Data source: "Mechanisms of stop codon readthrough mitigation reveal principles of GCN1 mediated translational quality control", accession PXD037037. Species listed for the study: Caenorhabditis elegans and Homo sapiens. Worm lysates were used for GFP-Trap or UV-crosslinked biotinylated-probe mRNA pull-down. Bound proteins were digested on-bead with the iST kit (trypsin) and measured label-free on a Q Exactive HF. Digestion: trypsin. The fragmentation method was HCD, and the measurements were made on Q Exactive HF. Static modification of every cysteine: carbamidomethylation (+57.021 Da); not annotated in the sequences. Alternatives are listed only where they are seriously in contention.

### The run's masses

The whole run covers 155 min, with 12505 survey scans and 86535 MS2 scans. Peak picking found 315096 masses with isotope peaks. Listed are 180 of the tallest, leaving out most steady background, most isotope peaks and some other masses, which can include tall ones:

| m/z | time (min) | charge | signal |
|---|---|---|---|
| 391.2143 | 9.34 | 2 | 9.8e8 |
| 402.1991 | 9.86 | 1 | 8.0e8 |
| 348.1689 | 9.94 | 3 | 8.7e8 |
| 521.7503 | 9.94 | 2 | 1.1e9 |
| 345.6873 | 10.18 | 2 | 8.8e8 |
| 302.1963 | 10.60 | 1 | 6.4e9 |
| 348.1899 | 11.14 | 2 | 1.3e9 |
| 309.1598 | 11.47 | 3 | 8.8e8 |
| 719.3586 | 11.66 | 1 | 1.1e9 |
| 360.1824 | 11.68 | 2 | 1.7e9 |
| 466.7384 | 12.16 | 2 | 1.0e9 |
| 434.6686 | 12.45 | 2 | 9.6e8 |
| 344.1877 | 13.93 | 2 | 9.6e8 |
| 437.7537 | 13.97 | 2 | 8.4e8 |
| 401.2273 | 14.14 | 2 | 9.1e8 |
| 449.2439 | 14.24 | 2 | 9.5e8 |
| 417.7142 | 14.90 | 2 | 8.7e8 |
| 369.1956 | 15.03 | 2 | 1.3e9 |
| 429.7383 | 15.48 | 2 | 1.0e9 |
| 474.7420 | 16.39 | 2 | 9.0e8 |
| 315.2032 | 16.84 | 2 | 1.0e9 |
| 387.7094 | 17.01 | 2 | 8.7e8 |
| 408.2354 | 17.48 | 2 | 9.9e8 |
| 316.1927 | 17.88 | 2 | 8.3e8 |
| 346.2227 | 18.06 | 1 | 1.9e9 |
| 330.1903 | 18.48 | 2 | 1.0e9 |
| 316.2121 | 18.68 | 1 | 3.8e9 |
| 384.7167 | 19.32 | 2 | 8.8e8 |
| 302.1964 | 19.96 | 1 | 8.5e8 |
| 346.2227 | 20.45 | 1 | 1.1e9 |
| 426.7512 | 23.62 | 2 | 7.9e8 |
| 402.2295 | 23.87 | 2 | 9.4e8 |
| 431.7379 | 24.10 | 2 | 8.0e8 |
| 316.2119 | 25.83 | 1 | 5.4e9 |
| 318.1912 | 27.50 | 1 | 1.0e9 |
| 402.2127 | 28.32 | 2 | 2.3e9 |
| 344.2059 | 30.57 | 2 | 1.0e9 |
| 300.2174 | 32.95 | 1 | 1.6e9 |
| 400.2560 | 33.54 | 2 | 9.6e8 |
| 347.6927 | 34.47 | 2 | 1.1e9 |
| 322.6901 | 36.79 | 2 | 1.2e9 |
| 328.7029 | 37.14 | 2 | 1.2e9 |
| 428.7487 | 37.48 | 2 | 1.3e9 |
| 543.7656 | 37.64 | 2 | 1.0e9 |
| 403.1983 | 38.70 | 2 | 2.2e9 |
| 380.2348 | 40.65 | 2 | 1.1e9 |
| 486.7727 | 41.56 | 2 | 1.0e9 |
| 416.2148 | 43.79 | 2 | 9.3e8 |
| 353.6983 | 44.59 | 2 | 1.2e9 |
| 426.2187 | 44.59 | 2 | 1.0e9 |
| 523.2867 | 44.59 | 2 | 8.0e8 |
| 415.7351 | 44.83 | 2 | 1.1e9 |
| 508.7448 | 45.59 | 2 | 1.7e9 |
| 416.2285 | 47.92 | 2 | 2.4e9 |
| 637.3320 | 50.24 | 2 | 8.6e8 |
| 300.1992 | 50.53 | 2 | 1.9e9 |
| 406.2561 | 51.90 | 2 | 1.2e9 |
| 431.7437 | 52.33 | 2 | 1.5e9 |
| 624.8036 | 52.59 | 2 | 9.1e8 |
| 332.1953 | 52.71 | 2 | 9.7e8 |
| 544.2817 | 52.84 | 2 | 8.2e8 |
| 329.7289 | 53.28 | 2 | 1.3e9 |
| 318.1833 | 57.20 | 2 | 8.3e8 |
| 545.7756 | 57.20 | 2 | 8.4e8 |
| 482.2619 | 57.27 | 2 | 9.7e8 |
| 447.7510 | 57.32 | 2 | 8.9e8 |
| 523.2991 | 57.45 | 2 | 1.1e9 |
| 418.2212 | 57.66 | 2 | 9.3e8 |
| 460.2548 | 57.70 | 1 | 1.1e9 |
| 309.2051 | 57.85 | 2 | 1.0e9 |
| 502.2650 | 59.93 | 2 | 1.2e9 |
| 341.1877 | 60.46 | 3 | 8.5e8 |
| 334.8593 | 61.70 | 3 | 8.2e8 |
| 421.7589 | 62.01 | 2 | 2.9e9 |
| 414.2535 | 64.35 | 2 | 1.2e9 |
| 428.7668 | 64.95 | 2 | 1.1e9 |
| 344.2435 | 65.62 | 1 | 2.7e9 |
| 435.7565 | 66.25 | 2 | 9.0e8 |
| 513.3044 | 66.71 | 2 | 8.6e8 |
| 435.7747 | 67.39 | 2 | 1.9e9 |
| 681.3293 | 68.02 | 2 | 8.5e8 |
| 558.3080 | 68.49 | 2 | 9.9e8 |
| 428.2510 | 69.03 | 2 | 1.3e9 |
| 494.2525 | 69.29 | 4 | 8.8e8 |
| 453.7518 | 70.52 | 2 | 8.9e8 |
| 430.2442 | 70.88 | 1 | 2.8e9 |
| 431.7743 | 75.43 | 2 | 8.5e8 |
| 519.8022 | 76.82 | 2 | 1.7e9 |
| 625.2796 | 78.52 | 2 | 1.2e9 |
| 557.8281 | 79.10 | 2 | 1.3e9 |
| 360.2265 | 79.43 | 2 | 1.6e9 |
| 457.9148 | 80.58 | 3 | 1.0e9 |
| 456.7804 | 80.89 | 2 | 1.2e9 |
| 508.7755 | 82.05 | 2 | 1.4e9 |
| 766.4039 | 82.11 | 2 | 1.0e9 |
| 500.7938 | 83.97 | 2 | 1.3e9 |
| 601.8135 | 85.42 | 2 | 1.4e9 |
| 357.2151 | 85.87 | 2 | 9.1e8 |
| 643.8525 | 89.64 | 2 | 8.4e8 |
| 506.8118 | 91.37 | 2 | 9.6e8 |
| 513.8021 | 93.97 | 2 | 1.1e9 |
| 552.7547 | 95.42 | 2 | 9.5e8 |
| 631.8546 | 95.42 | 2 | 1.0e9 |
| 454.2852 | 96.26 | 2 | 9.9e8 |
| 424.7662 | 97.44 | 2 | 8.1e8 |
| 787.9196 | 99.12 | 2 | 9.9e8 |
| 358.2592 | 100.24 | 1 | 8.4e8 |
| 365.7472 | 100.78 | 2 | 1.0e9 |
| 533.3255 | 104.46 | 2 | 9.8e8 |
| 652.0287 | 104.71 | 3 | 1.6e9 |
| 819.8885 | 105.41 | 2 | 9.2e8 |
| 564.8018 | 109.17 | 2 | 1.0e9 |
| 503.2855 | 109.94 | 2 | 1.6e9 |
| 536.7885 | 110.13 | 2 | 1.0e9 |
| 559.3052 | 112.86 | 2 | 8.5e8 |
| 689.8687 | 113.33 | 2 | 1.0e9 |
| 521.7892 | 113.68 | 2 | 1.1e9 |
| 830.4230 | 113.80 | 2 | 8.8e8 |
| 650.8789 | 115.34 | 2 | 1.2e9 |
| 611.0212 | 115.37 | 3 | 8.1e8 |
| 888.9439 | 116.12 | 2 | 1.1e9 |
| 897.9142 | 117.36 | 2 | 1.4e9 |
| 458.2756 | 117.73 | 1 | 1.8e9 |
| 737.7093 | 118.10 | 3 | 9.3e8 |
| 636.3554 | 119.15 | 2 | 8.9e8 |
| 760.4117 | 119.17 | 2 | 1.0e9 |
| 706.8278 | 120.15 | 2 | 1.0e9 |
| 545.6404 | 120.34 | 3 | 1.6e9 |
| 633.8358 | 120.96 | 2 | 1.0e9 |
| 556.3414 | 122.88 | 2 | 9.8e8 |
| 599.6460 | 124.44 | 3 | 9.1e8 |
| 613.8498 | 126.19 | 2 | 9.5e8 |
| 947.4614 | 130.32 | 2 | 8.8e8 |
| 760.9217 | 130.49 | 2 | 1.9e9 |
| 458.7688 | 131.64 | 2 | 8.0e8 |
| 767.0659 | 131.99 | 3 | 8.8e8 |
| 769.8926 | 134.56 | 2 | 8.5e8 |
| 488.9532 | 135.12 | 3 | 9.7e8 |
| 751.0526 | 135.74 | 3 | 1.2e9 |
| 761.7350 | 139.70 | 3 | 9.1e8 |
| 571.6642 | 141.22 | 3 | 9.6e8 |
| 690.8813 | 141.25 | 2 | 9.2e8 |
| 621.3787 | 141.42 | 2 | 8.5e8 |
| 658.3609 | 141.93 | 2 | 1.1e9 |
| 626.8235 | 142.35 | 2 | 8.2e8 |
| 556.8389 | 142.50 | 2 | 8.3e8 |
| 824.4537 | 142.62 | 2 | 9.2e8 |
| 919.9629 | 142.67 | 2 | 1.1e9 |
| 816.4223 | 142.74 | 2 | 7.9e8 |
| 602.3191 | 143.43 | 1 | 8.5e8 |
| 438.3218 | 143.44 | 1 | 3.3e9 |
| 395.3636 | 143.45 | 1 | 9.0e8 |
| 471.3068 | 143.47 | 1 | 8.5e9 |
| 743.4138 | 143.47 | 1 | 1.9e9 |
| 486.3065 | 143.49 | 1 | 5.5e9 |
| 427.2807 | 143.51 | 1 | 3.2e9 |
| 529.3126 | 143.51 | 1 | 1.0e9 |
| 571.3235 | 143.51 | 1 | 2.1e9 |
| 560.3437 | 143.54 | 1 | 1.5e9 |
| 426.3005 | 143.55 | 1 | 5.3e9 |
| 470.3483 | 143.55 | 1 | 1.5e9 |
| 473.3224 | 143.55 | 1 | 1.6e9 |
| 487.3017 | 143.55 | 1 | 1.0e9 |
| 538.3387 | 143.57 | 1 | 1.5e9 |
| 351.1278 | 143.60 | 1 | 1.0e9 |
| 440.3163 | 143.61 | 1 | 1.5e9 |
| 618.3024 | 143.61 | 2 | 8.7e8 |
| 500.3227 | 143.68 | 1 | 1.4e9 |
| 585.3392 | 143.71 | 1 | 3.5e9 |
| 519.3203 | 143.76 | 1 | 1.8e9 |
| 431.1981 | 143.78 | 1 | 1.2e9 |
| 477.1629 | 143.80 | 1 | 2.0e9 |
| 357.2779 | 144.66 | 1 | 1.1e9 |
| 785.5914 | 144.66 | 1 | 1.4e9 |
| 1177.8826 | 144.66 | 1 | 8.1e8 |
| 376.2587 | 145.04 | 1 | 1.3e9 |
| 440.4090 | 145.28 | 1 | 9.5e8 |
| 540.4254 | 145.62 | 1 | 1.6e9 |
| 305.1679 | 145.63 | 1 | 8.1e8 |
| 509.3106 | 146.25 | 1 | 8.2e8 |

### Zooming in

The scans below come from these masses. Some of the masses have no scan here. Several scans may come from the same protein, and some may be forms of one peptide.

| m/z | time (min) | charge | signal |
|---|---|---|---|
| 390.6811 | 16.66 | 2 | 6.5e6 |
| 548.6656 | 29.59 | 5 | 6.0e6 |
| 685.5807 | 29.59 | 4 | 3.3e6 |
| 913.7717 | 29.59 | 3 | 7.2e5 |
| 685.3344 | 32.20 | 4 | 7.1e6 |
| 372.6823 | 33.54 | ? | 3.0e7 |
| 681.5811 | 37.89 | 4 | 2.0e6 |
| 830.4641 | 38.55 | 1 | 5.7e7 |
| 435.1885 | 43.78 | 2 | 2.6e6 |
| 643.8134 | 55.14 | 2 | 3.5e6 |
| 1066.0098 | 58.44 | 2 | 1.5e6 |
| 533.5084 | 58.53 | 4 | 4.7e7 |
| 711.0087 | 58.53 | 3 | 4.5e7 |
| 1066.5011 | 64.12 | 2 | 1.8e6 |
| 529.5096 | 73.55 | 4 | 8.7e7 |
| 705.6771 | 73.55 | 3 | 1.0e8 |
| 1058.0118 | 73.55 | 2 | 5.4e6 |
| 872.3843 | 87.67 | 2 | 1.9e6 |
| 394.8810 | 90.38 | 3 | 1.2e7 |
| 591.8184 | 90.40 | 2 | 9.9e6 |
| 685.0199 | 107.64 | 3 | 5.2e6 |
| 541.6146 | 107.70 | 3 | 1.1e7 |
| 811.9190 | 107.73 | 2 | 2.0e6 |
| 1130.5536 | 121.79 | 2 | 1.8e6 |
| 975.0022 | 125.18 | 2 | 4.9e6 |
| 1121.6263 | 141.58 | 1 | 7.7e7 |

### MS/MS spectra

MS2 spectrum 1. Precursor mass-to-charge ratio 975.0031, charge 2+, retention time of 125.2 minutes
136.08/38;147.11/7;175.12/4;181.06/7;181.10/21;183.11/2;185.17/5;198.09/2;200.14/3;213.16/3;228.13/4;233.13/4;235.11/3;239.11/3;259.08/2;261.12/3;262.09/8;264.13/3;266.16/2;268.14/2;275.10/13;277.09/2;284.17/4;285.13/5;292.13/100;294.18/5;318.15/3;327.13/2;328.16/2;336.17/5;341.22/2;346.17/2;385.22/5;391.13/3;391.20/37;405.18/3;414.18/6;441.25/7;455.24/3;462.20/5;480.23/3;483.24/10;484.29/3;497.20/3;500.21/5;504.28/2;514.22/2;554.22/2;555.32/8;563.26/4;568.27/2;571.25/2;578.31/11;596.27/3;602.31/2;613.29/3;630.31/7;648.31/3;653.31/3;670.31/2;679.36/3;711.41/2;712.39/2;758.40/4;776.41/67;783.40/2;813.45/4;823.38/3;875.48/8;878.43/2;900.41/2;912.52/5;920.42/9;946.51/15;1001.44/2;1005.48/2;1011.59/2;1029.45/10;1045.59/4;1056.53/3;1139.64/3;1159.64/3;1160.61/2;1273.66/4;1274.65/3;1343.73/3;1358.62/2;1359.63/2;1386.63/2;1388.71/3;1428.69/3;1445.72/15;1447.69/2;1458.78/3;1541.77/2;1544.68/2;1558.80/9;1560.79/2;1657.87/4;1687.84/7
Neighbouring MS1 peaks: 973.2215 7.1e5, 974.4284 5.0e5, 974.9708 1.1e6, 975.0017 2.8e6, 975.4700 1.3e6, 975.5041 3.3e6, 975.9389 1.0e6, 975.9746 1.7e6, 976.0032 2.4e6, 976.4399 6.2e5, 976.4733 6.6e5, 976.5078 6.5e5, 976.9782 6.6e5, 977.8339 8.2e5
Call: YQVIGDNNVAVPTHFFK 99%
Peak annotations: {"147.11": "y1 +K", "294.18": "y2 +F", "441.25": "y3 +F", "578.31": "y4 +H", "679.36": "y5 +T", "776.41": "y6 +P", "875.48": "y7 +V", "946.51": "y8 +A", "1045.59": "y9 +V", "1159.64": "y10 +N", "1273.66": "y11 +N", "1388.71": "y12 +D", "1445.72": "y13 +G", "1558.80": "y14 +I", "1657.87": "y15 +V", "292.13": "b2 +YQ", "391.20": "b3 +V", "504.28": "b4 +I", "758.40": "y6-H2O", "1428.69": "y13-NH3", "1541.77": "y14-NH3", "275.10": "b2-NH3", "264.13": "a2", "185.17": "int. VI-CO", "200.14": "int. QV-CO", "213.16": "int. VI", "228.13": "int. QV", "239.11": "int. TH", "318.15": "int. PTH-H2O", "328.16": "int. NNV", "336.17": "int. PTH", "341.22": "int. QVI", "630.31": "int. PTHFF", "136.08": "immonium Y"}

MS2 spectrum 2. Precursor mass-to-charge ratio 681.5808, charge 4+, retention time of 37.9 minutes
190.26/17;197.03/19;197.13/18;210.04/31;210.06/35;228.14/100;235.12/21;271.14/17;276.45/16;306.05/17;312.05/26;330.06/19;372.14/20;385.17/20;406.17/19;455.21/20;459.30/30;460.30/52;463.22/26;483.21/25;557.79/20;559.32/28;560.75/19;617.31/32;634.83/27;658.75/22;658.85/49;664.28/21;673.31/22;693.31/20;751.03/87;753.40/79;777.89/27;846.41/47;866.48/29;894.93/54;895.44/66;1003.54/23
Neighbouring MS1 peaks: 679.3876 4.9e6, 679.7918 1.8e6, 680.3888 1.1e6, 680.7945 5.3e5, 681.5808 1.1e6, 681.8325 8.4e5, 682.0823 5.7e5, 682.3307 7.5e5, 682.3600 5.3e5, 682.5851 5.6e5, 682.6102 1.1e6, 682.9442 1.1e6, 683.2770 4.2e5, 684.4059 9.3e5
Call: GVAMNPVEHPHGGGN[+0.9840]HQHIGHPSTVR 80%
Peak annotations: {"559.32": "y5", "753.40": "y7 +GH", "866.48": "y8 +I", "1003.54": "y9 +H", "634.83": "y11(2+) +HQ", "777.89": "y15(2+)", "846.41": "y16(2+) +H", "894.93": "y17(2+) +P", "751.03": "y21(3+)", "228.14": "b3 +GVA", "557.79": "y10-NH3(2+)", "455.21": "b5-H2O", "197.13": "int. PV", "235.12": "int. HP", "895.44": "y17(2+) 13C"}

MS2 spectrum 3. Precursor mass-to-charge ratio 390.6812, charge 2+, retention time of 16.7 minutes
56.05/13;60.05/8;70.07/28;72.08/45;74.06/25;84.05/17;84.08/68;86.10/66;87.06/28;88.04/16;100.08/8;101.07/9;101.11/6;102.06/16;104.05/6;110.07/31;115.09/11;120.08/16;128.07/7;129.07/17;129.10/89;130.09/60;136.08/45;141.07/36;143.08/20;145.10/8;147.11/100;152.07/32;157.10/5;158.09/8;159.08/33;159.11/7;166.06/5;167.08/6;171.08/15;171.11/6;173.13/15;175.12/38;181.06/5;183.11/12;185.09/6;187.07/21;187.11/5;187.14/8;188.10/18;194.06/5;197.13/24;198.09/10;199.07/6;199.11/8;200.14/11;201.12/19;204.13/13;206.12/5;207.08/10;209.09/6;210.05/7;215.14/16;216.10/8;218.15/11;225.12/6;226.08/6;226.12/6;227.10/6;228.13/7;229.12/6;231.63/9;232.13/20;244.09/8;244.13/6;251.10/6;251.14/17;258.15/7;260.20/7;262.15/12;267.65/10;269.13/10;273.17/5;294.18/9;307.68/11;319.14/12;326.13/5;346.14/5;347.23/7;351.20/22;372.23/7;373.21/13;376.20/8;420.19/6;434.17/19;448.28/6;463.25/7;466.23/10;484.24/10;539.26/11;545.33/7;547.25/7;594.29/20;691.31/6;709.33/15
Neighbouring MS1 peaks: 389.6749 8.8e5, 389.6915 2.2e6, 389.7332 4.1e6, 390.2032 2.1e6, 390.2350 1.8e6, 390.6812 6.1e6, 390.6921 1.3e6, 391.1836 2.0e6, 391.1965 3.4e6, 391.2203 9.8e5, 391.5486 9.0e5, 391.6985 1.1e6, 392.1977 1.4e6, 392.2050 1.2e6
Call: ADGADGFK 99%
Peak annotations: {"147.11": "y1 +K", "294.18": "y2 +F", "351.20": "y3 +G", "466.23": "y4 +D", "594.29": "y6 +GA", "187.07": "b2 +AD", "244.09": "b3 +G", "129.10": "y1-H2O", "130.09": "y1-NH3", "691.31": "y7-H2O", "226.08": "b3-H2O", "159.08": "a2", "216.10": "a3", "84.08": "immonium K-NH3", "88.04": "immonium D", "101.11": "immonium K", "120.08": "immonium F"}

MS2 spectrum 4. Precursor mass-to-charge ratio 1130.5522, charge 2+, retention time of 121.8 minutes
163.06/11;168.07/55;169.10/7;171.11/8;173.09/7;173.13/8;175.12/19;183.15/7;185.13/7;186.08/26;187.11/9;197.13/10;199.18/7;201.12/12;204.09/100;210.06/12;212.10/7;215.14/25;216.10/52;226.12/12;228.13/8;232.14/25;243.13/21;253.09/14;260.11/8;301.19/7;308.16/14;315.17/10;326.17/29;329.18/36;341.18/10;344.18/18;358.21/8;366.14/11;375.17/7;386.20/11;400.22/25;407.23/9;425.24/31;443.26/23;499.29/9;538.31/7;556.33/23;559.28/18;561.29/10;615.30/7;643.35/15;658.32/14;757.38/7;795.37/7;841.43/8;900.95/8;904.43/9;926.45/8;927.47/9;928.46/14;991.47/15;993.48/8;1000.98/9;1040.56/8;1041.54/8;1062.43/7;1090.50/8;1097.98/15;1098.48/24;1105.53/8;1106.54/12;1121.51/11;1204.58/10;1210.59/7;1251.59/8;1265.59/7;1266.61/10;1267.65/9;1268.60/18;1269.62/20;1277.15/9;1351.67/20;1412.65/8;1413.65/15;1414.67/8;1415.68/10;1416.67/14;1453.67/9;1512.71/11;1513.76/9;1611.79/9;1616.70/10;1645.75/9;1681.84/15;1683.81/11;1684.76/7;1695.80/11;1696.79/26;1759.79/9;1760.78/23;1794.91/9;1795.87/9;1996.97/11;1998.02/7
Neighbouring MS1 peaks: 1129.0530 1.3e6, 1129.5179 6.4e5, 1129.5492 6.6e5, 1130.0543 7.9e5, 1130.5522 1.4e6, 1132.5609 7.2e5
Call: SQLAVDQ[+0.9840]TFYLSNM[+15.9949]SPQVGR with an M+2 precursor 40%; else SQLAVDQTFYLSNM[+15.9949]SPQVGR with an M+3 precursor 30%; else SQLAVDQTFYLSN[+0.9840]M[+15.9949]SPQVGR with an M+2 precursor 20%
Peak annotations for the first candidate: {"175.12": "y1 +R", "232.14": "y2 +G", "556.33": "y5 +PQV", "643.35": "y6 +S", "904.43": "y8 +NM[+15.9949]", "1414.67": "y12", "1759.79": "y15 +DQ[+0.9840]T", "216.10": "b2 +SQ", "329.18": "b3 +L", "400.22": "b4 +A", "499.29": "b5 +V", "991.47": "b9", "927.47": "y9-CH4SO", "1695.80": "y15-CH4SO", "1684.76": "b15-H2O", "301.19": "a3", "1415.68": "y12 13C", "1696.79": "y15-CH4SO 13C", "1760.78": "y15 13C"}

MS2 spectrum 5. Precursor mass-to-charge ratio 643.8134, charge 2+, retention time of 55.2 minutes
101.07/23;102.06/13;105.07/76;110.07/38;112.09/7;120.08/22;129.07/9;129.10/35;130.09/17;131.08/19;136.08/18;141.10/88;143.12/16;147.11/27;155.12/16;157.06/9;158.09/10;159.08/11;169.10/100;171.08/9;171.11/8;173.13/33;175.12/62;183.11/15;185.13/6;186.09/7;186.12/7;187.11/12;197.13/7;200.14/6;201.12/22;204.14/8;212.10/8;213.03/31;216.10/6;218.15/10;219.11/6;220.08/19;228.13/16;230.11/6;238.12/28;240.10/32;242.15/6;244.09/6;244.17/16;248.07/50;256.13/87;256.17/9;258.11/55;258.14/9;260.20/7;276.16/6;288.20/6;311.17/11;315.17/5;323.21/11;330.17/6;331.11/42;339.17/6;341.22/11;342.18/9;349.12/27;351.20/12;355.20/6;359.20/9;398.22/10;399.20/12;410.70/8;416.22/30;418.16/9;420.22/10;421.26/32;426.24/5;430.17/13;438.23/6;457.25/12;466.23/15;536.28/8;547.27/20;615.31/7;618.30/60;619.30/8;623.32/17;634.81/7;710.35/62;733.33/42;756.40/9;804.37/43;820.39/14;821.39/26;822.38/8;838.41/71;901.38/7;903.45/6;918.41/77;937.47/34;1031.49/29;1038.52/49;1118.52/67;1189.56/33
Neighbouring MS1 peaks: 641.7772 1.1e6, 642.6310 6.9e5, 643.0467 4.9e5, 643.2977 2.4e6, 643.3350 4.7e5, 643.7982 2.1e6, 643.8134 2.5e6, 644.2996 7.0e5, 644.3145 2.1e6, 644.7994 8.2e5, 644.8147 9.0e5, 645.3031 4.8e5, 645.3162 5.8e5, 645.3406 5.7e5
Call: PASLNADAMGPSR 99%
Peak annotations: {"175.12": "y1 +R", "359.20": "y3 +PS", "416.22": "y4 +G", "547.27": "y5 +M", "618.30": "y6 +A", "733.33": "y7 +D", "804.37": "y8 +A", "918.41": "y9 +N", "1031.49": "y10 +L", "1118.52": "y11 +S", "1189.56": "y12 +A", "169.10": "b2 +PA", "256.13": "b3 +S", "158.09": "y1-NH3", "342.18": "y3-NH3", "398.22": "y4-H2O", "399.20": "y4-NH3", "901.38": "y9-NH3", "238.12": "b3-H2O", "351.20": "b4-H2O", "466.23": "b5-NH3", "536.28": "b6-H2O", "141.10": "a2", "228.13": "a3", "634.81": "prec-H2O(2+)", "131.08": "int. AS-CO", "159.08": "int. AS", "173.13": "int. SL-CO", "183.11": "int. SL-H2O", "186.09": "int. NA", "201.12": "int. SL", "258.11": "int. ADA", "315.17": "int. SLN", "112.09": "immonium R-NH3"}

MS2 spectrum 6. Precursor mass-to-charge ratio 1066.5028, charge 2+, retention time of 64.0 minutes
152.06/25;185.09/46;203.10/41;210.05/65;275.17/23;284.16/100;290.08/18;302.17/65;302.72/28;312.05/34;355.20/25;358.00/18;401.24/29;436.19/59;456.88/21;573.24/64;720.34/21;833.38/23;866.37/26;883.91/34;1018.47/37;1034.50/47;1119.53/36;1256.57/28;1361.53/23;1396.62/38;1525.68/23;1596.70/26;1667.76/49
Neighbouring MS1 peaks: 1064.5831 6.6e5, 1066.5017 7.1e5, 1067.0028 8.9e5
Call: not identified

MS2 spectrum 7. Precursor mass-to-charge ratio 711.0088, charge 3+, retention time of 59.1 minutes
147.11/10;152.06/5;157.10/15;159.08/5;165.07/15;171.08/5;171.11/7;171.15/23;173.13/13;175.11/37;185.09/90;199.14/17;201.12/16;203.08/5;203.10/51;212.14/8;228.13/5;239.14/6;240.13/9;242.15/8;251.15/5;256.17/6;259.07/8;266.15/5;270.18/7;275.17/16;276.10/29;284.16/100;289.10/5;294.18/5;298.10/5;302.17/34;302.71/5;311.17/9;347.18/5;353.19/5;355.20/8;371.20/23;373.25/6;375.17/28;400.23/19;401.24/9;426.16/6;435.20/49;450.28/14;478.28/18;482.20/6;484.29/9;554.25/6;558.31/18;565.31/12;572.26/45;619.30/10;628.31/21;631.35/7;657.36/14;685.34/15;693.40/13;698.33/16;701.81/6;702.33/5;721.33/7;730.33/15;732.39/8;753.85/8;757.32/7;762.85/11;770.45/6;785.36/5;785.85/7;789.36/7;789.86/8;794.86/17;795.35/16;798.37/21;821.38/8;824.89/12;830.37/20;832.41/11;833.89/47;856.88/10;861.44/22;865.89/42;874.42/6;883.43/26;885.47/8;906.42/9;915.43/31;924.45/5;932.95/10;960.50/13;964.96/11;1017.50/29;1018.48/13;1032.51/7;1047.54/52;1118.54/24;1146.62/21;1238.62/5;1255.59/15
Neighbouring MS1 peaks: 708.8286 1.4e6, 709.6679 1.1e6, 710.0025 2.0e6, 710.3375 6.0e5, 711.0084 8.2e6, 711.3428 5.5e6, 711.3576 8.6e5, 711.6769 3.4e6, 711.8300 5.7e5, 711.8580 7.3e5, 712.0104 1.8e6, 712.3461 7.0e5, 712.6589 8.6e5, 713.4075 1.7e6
Call: TTVVAAEGM[+15.9949]HTGQFIHCGAK 99%
Peak annotations: {"147.11": "y1 +K", "275.17": "y3 +GA", "435.20": "y4 +C", "572.26": "y5 +H", "685.34": "y6 +I", "832.41": "y7 +F", "1017.50": "y9 +GQ", "1118.54": "y10 +T", "1255.59": "y11 +H", "628.31": "y11(2+)", "701.81": "y12(2+) +M[+15.9949]", "730.33": "y13(2+) +G", "794.86": "y14(2+) +E", "830.37": "y15(2+) +A", "865.89": "y16(2+) +A", "915.43": "y17(2+) +V", "964.96": "y18(2+) +V", "203.10": "b2 +TT", "302.17": "b3 +V", "401.24": "b4 +V", "201.12": "y2-NH3", "619.30": "y11-H2O(2+)", "698.33": "y13-CH4SO(2+)", "721.33": "y13-H2O(2+)", "762.85": "y14-CH4SO(2+)", "785.85": "y14-H2O(2+)", "798.37": "y15-CH4SO(2+)", "821.38": "y15-H2O(2+)", "833.89": "y16-CH4SO(2+)", "856.88": "y16-H2O(2+)", "883.43": "y17-CH4SO(2+)", "906.42": "y17-H2O(2+)", "932.95": "y18-CH4SO(2+)", "185.09": "b2-H2O", "284.16": "b3-H2O", "175.11": "a2", "159.08": "int. TG", "171.11": "int. VA", "171.15": "int. VV-CO", "199.14": "int. VV", "242.15": "int. VAA", "251.15": "int. IH", "270.18": "int. VVA", "289.10": "int. CGA", "298.10": "int. HC"}

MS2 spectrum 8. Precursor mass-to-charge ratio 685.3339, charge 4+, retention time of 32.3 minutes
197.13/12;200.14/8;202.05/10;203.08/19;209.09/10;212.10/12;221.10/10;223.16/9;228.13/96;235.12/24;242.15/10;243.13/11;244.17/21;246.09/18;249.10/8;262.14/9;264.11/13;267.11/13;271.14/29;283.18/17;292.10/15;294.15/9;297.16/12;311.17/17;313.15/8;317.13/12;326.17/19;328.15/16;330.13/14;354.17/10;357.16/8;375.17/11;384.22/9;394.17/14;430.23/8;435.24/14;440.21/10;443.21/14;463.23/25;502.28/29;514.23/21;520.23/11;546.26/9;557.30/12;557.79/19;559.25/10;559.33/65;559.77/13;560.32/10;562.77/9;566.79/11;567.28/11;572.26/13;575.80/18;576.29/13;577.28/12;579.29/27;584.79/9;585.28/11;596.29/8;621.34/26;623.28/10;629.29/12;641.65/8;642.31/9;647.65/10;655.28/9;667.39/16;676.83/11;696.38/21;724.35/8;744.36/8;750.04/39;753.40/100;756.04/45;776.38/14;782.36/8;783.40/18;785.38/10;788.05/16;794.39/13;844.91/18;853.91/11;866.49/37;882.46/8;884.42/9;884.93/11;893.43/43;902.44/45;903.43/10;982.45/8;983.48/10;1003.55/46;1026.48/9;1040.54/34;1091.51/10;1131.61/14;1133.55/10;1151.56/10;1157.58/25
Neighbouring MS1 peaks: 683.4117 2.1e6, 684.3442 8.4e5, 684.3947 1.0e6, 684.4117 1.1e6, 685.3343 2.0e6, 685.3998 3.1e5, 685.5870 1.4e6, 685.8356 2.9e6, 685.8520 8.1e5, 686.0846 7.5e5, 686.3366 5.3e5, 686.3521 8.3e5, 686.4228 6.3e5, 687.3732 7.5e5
Call: GVAMNPVEHPHGGGNH[+15.9949]QHIGHPSTVR 60%
Peak annotations: {"559.33": "y5", "696.38": "y6 +H", "753.40": "y7 +G", "866.49": "y8 +I", "1003.55": "y9 +H", "502.28": "y9(2+)", "1131.61": "y10 +Q", "785.38": "y15(2+)", "853.91": "y16(2+) +H", "902.44": "y17(2+) +P", "647.65": "y18(3+) +H", "1133.55": "y21(2+) +PVE", "756.04": "y21(3+)", "228.13": "b3 +GVA", "585.28": "b11(2+)", "642.31": "b13(2+) +GG", "557.30": "y10-H2O(2+)", "557.79": "y10-NH3(2+)", "776.38": "y15-H2O(2+)", "844.91": "y16-H2O(2+)", "893.43": "y17-H2O(2+)", "1026.48": "y19-H2O(2+)", "1151.56": "b11-H2O", "200.14": "a3", "197.13": "int. PV", "203.08": "int. AM", "212.10": "int. NP", "235.12": "int. HP", "246.09": "int. MN", "249.10": "int. EH-H2O", "267.11": "int. EH", "311.17": "int. NPV", "317.13": "int. AMN", "326.17": "int. PVE", "440.21": "int. NPVE", "463.23": "int. PVEH", "520.23": "int. PHGGGN"}

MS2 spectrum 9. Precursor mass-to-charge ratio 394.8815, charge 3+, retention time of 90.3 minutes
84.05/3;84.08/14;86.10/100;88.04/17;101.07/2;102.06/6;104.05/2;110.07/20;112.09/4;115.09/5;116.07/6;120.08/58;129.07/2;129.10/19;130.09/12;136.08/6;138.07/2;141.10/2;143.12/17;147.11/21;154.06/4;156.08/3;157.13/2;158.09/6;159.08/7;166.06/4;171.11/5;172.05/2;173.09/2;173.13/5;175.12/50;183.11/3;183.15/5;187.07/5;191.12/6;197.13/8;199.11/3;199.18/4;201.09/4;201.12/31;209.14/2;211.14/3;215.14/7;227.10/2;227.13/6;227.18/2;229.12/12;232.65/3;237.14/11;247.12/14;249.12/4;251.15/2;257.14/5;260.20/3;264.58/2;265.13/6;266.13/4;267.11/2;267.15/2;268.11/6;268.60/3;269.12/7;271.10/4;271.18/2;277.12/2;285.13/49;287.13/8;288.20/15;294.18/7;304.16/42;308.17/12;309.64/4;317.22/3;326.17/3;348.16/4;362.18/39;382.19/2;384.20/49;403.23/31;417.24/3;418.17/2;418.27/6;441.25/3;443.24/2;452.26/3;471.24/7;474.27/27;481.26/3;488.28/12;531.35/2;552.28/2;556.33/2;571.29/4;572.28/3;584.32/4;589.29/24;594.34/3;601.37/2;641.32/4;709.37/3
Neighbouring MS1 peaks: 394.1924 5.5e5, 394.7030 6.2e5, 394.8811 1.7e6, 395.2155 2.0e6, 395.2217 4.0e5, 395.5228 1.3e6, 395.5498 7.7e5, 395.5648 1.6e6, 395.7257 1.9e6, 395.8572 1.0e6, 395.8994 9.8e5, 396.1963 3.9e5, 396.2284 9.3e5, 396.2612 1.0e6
Call: FHVPLDAVER 99%
Peak annotations: {"175.12": "y1 +R", "304.16": "y2 +E", "403.23": "y3 +V", "474.27": "y4 +A", "589.29": "y5 +D", "267.15": "y7(3+) +PL", "285.13": "b2 +FH", "384.20": "b3 +V", "481.26": "b4 +P", "594.34": "b5 +L", "709.37": "b6 +D", "158.09": "y1-NH3", "287.13": "y2-NH3", "571.29": "y5-H2O", "257.14": "a2", "143.12": "int. AV-CO", "159.08": "int. DA-CO", "171.11": "int. AV", "183.15": "int. PL-CO", "187.07": "int. DA", "197.13": "int. VP", "201.12": "int. LD-CO", "209.14": "int. HV-CO", "211.14": "int. PL", "229.12": "int. LD", "237.14": "int. HV", "326.17": "int. PLD", "84.05": "immonium E-H2O", "86.10": "immonium L/I", "88.04": "immonium D", "102.06": "immonium E", "110.07": "immonium H", "112.09": "immonium R-NH3", "120.08": "immonium F"}

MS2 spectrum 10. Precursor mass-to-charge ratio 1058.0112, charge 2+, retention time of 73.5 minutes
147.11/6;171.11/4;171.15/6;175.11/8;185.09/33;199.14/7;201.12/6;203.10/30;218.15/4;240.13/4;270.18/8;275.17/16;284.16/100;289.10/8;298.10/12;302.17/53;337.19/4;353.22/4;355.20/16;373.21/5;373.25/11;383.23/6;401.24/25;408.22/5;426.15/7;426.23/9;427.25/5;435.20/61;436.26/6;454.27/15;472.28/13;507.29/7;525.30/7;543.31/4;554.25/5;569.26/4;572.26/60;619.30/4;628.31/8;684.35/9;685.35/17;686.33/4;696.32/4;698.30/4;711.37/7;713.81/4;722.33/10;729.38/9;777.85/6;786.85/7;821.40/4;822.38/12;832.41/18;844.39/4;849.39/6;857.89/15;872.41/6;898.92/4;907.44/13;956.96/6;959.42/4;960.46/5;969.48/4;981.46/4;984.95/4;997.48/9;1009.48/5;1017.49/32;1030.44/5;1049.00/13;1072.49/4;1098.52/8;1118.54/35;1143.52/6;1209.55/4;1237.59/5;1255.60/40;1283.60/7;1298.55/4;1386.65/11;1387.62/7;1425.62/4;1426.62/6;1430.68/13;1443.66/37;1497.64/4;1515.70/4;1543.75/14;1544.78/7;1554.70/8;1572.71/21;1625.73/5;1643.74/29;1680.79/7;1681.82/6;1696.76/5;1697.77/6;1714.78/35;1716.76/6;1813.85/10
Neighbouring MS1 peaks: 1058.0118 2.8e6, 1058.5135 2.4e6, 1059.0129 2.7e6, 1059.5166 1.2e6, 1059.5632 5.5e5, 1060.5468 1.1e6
Relative to scan 7, the neutral mass is about 16.00 Da lighter. Shared peaks include scan 7's y4, y5, y6, y7, y9, y10, y11 and y11(2+). Moved by the same mass, divided by the ion's charge: that scan's y13(2+) to 722.33, y14(2+) to 786.85, y15(2+) to 822.38, y16(2+) to 857.89, y18(2+) to 956.96.
Call: TTVVAAEGMHTGQFIHCGAK 99%
Peak annotations: {"147.11": "y1 +K", "218.15": "y2 +A", "275.17": "y3 +G", "435.20": "y4 +C", "572.26": "y5 +H", "685.35": "y6 +I", "832.41": "y7 +F", "1017.49": "y9 +GQ", "1118.54": "y10 +T", "1255.60": "y11 +H", "628.31": "y11(2+)", "1386.65": "y12 +M", "1443.66": "y13 +G", "722.33": "y13(2+)", "1572.71": "y14 +E", "786.85": "y14(2+)", "1643.74": "y15 +A", "822.38": "y15(2+)", "1714.78": "y16 +A", "857.89": "y16(2+)", "1813.85": "y17 +V", "956.96": "y18(2+) +V", "203.10": "b2 +TT", "302.17": "b3 +V", "401.24": "b4 +V", "472.28": "b5 +A", "543.31": "b6 +A", "729.38": "b8 +EG", "997.48": "b10 +MH", "1098.52": "b11 +T", "1283.60": "b13 +GQ", "1430.68": "b14 +F", "1543.75": "b15 +I", "984.95": "b19(2+)", "201.12": "y2-NH3", "1237.59": "y11-H2O", "619.30": "y11-H2O(2+)", "1426.62": "y13-NH3", "713.81": "y13-NH3(2+)", "1554.70": "y14-H2O", "777.85": "y14-H2O(2+)", "1625.73": "y15-H2O", "1696.76": "y16-H2O", "849.39": "y16-NH3(2+)", "898.92": "y17-NH3(2+)", "185.09": "b2-H2O", "284.16": "b3-H2O", "383.23": "b4-H2O", "454.27": "b5-H2O", "525.30": "b6-H2O", "711.37": "b8-H2O", "175.11": "a2", "969.48": "a10", "1049.00": "prec-H2O(2+)", "171.11": "int. VA", "171.15": "int. VV-CO", "199.14": "int. VV", "270.18": "int. VVA", "289.10": "int. CGA", "298.10": "int. HC", "426.15": "int. HCGA", "1697.77": "y16-H2O 13C"}

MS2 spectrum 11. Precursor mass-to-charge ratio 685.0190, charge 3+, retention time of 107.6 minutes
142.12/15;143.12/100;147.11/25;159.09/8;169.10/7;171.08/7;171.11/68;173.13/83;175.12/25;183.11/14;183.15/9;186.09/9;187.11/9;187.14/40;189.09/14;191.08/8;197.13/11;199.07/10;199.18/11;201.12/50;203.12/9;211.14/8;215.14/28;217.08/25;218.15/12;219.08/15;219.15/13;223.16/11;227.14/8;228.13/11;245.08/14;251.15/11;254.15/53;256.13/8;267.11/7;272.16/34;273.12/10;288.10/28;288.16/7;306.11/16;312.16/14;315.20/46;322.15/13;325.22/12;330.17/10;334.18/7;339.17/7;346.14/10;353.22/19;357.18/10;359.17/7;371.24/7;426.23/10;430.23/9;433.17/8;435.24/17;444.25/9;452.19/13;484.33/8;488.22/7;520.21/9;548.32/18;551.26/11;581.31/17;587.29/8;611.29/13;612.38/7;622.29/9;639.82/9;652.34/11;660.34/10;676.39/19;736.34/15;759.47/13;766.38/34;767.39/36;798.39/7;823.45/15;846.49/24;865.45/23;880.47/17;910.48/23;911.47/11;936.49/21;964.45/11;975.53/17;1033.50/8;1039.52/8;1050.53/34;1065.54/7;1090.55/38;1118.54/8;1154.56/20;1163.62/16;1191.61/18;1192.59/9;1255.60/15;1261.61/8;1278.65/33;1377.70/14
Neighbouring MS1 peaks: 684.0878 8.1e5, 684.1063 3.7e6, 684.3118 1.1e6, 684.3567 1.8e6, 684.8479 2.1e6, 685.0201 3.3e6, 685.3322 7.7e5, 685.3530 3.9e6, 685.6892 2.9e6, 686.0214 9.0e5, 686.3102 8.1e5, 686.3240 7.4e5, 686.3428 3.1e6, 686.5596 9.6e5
Call: AVTVSSMVDLNAVNAHEPAK 99%
Peak annotations: {"147.11": "y1 +K", "218.15": "y2 +A", "315.20": "y3 +P", "444.25": "y4 +E", "581.31": "y5 +H", "652.34": "y6 +A", "766.38": "y7 +N", "865.45": "y8 +V", "936.49": "y9 +A", "1050.53": "y10 +N", "1163.62": "y11 +L", "1278.65": "y12 +D", "639.82": "y12(2+)", "1377.70": "y13 +V", "171.11": "b2 +AV", "272.16": "b3 +T", "201.12": "y2-NH3", "426.23": "y4-H2O", "1033.50": "y10-NH3", "1261.61": "y12-NH3", "254.15": "b3-H2O", "353.22": "b4-H2O", "143.12": "a2", "288.10": "int. SSM-H2O", "288.16": "int. TVS", "306.11": "int. SSM", "346.14": "int. MVD", "452.19": "int. NAHE"}
Likely interfering peptide: ITDESFQLLM[+15.9949]R, charge 2, m/z 684.85; its peaks: y1 175.12, b2 215.14, y2 322.15, b3 330.17, y3 435.24, y4 548.32, y6 823.45, y7 910.48, y8 1039.52, y9 1154.56, y10 1255.60

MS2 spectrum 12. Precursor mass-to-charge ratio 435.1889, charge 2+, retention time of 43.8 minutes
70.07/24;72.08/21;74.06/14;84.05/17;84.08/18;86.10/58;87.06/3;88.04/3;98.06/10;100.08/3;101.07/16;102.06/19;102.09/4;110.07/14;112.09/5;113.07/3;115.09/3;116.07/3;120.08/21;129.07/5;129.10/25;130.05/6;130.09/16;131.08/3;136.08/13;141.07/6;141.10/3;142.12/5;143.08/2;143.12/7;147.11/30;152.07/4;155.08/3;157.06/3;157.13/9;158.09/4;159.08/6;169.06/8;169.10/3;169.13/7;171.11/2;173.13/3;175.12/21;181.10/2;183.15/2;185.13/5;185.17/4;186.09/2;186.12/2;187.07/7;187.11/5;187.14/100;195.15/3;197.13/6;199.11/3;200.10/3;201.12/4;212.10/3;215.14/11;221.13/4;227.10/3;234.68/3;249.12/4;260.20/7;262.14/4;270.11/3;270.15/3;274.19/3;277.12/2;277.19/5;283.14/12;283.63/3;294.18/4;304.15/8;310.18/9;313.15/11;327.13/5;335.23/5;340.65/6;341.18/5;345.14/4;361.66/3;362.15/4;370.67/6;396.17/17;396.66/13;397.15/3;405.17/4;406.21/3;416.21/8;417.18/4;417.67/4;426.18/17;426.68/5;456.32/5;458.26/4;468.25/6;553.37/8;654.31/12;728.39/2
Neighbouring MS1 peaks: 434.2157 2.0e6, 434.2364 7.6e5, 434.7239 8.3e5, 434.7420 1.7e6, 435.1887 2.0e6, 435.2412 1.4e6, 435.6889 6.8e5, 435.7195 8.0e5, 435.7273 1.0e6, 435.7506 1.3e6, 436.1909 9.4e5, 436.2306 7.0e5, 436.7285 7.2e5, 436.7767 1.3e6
Call: unassigned

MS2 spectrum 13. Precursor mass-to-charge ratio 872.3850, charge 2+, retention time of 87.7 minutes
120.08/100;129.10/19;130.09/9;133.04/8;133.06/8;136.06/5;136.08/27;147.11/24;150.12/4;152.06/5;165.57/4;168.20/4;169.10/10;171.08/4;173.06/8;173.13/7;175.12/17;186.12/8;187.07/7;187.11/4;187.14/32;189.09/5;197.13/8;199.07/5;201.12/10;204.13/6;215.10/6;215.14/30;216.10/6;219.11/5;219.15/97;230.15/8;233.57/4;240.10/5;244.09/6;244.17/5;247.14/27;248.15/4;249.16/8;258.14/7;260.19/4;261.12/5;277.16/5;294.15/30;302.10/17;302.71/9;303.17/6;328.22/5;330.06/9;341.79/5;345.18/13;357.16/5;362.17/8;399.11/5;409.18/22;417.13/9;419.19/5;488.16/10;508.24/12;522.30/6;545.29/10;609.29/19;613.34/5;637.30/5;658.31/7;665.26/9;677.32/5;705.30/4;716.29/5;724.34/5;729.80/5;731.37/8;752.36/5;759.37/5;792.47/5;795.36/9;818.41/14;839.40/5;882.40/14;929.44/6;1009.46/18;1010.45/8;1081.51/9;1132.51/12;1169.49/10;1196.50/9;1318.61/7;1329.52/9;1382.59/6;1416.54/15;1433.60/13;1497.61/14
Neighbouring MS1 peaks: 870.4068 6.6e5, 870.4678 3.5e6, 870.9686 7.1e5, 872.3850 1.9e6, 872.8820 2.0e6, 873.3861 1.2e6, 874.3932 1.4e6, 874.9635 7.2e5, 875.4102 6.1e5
Call: FVDGEDAQSWTVDM[+15.9949]K 99%
Peak annotations: {"147.11": "y1 +K", "294.15": "y2 +M[+15.9949]", "409.18": "y3 +D", "508.24": "y4 +V", "609.29": "y5 +T", "795.36": "y6 +W", "882.40": "y7 +S", "1010.45": "y8 +Q", "1081.51": "y9 +A", "1382.59": "y12 +GED", "1497.61": "y13 +D", "247.14": "b2 +FV", "362.17": "b3 +D", "419.19": "b4 +G", "129.10": "y1-H2O", "130.09": "y1-NH3", "230.15": "y2-CH4SO", "345.18": "y3-CH4SO", "545.29": "y5-CH4SO", "731.37": "y6-CH4SO", "818.41": "y7-CH4SO", "716.29": "b7-H2O", "1433.60": "b13-NH3", "219.15": "a2", "173.06": "int. DG", "173.13": "int. TV-CO", "187.07": "int. GE", "187.11": "int. VD-CO", "201.12": "int. TV", "215.10": "int. VD", "216.10": "int. QS", "302.10": "int. DGE", "417.13": "int. DGED", "120.08": "immonium F"}

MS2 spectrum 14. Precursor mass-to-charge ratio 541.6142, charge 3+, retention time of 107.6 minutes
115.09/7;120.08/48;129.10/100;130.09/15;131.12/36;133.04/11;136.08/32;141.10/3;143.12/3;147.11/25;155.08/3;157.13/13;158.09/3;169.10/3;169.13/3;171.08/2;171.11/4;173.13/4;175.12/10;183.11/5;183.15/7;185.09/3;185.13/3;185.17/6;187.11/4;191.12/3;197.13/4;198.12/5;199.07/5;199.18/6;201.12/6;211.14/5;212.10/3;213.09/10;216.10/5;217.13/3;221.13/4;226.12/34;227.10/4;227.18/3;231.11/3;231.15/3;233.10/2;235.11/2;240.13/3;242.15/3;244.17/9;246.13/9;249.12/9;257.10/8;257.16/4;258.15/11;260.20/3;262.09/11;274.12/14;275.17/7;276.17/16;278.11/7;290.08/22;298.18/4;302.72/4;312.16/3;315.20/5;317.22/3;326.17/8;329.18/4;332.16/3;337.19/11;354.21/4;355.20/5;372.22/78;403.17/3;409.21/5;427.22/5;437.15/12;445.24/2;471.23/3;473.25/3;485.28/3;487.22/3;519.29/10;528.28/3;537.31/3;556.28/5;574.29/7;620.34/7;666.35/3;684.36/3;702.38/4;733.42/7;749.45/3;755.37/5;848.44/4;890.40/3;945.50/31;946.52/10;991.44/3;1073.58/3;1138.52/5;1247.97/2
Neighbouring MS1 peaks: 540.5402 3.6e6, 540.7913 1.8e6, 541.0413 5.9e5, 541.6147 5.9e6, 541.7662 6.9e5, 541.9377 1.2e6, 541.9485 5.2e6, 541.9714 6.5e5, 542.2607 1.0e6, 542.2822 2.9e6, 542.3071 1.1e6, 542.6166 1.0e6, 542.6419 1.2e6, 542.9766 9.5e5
Call: LCEFKPDITFPQK 99%
Peak annotations: {"147.11": "y1 +K", "275.17": "y2 +Q", "372.22": "y3 +P", "519.29": "y4 +F", "620.34": "y5 +T", "733.42": "y6 +I", "848.44": "y7 +D", "945.50": "y8 +P", "473.25": "y8(2+)", "1073.58": "y9 +K", "537.31": "y9(2+)", "755.37": "y12(2+) +CEF", "274.12": "b2 +LC", "403.17": "b3 +E", "890.40": "b7", "129.10": "y1-H2O", "130.09": "y1-NH3", "257.16": "y2-H2O", "258.15": "y2-NH3", "354.21": "y3-H2O", "355.20": "y3-NH3", "666.35": "y11-H2O(2+)", "246.13": "a2", "326.17": "int. PDI", "427.22": "int. PDIT", "437.15": "int. CEF", "574.29": "int. PDITF", "120.08": "immonium F", "133.04": "immonium C(cam)"}

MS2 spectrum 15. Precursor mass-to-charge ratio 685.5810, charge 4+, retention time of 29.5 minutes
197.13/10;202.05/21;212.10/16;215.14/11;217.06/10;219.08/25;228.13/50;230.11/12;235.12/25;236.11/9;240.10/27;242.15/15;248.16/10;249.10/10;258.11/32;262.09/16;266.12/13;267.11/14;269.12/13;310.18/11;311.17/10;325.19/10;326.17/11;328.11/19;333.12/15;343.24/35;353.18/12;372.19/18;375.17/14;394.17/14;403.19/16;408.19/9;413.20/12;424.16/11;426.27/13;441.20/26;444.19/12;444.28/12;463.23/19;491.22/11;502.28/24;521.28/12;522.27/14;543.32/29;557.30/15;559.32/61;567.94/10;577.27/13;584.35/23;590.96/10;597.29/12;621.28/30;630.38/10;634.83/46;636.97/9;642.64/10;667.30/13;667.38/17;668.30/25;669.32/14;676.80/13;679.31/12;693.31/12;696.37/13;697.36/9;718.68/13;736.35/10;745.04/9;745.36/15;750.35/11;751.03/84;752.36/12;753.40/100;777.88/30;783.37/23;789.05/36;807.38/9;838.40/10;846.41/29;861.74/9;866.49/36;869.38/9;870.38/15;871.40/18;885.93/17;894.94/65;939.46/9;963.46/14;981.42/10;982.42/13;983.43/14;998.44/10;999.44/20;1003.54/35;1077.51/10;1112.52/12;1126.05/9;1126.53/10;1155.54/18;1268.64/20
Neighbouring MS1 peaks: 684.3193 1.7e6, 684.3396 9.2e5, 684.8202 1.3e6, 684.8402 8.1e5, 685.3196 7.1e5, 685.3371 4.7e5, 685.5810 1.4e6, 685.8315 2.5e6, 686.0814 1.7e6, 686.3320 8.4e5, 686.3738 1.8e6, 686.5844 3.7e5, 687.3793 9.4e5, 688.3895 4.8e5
Call: GVAM[+15.9949]NPVEHPHGGGN[+0.9840]HQHIGHPSTVR 90%
Peak annotations: {"559.32": "y5", "696.37": "y6 +H", "753.40": "y7 +G", "866.49": "y8 +I", "1003.54": "y9 +H", "502.28": "y9(2+)", "634.83": "y11(2+) +HQ", "777.88": "y15(2+)", "846.41": "y16(2+) +H", "894.94": "y17(2+) +P", "963.46": "y18(2+) +H", "642.64": "y18(3+)", "1077.51": "y20(2+) +VE", "718.68": "y20(3+)", "1126.05": "y21(2+) +P", "751.03": "y21(3+)", "789.05": "y22(3+) +N", "861.74": "y24(3+) +AM[+15.9949]", "228.13": "b3 +GVA", "375.17": "b4 +M[+15.9949]", "491.22": "b15(3+)", "557.30": "y10-H2O(2+)", "885.93": "y17-H2O(2+)", "311.17": "b4-CH4SO", "668.30": "b7-NH3", "197.13": "int. PV", "212.10": "int. NP", "219.08": "int. AM[+15.9949]", "235.12": "int. HP", "249.10": "int. EH-H2O", "262.09": "int. M[+15.9949]N", "266.12": "int. HQ", "267.11": "int. EH", "326.17": "int. PVE", "333.12": "int. AM[+15.9949]N", "463.23": "int. PVEH"}

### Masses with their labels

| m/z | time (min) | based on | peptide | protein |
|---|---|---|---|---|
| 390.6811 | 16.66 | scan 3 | ADGADGFK | arrd-14 |
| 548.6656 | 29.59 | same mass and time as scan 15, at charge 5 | GVAM[+15.9949]NPVEHPHGGGN[+0.9840]HQHIGHPSTVR | rpl-8 |
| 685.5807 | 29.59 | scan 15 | GVAM[+15.9949]NPVEHPHGGGN[+0.9840]HQHIGHPSTVR | rpl-8 |
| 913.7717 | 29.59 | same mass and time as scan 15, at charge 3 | GVAM[+15.9949]NPVEHPHGGGN[+0.9840]HQHIGHPSTVR | rpl-8 |
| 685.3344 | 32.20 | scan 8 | GVAMNPVEHPHGGGNH[+15.9949]QHIGHPSTVR (uncertain) | rpl-8, if the peptide is right |
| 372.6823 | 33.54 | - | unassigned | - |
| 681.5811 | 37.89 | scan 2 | GVAMNPVEHPHGGGN[+0.9840]HQHIGHPSTVR (uncertain) | rpl-8, if the peptide is right |
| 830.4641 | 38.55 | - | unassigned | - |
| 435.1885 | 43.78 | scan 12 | unassigned | - |
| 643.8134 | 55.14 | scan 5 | PASLNADAMGPSR | cps-6 |
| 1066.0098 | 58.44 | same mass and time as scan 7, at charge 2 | TTVVAAEGM[+15.9949]HTGQFIHCGAK | rpl-8 |
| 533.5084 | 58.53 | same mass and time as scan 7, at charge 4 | TTVVAAEGM[+15.9949]HTGQFIHCGAK | rpl-8 |
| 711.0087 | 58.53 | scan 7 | TTVVAAEGM[+15.9949]HTGQFIHCGAK | rpl-8 |
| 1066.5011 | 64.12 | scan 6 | unassigned | - |
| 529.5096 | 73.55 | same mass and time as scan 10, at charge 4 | TTVVAAEGMHTGQFIHCGAK | rpl-8 |
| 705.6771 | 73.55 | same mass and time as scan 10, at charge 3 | TTVVAAEGMHTGQFIHCGAK | rpl-8 |
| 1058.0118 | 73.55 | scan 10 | TTVVAAEGMHTGQFIHCGAK | rpl-8 |
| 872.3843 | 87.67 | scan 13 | FVDGEDAQSWTVDM[+15.9949]K | arrd-14 |
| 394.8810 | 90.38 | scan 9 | FHVPLDAVER | cps-6 |
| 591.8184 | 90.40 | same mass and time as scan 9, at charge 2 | FHVPLDAVER | cps-6 |
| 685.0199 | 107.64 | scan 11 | AVTVSSMVDLNAVNAHEPAK | arrd-14 |
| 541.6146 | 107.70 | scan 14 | LCEFKPDITFPQK | cps-6 |
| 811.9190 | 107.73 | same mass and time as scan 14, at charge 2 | LCEFKPDITFPQK | cps-6 |
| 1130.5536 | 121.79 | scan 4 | SQLAVDQ[+0.9840]TFYLSNM[+15.9949]SPQVGR with an M+2 precursor (uncertain) | cps-6 |
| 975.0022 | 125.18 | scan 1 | YQVIGDNNVAVPTHFFK | cps-6 |
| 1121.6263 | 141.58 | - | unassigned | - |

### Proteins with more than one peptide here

- Scans 1, 4, 5, 9 and 14: 5 peptides of Endonuclease G, mitochondrial (cps-6, Q95NM6). These scans cover residues 53-65, 119-131, 158-177, 223-239 and 271-280 of its 308 residues.
- Scans 3, 11 and 13: 3 peptides of Arrestin C-terminal-like domain-containing protein (arrd-14, O17983). These scans cover residues 136-155, 235-242 and 330-344 of its 356 residues.
- Scans 7, 10 and 15: 2 peptides of Large ribosomal subunit protein uL2 (rpl-8, Q9XVF7). These scans cover residues 74-93 and 201-226 of its 260 residues. Scans 2 and 8 may belong here too.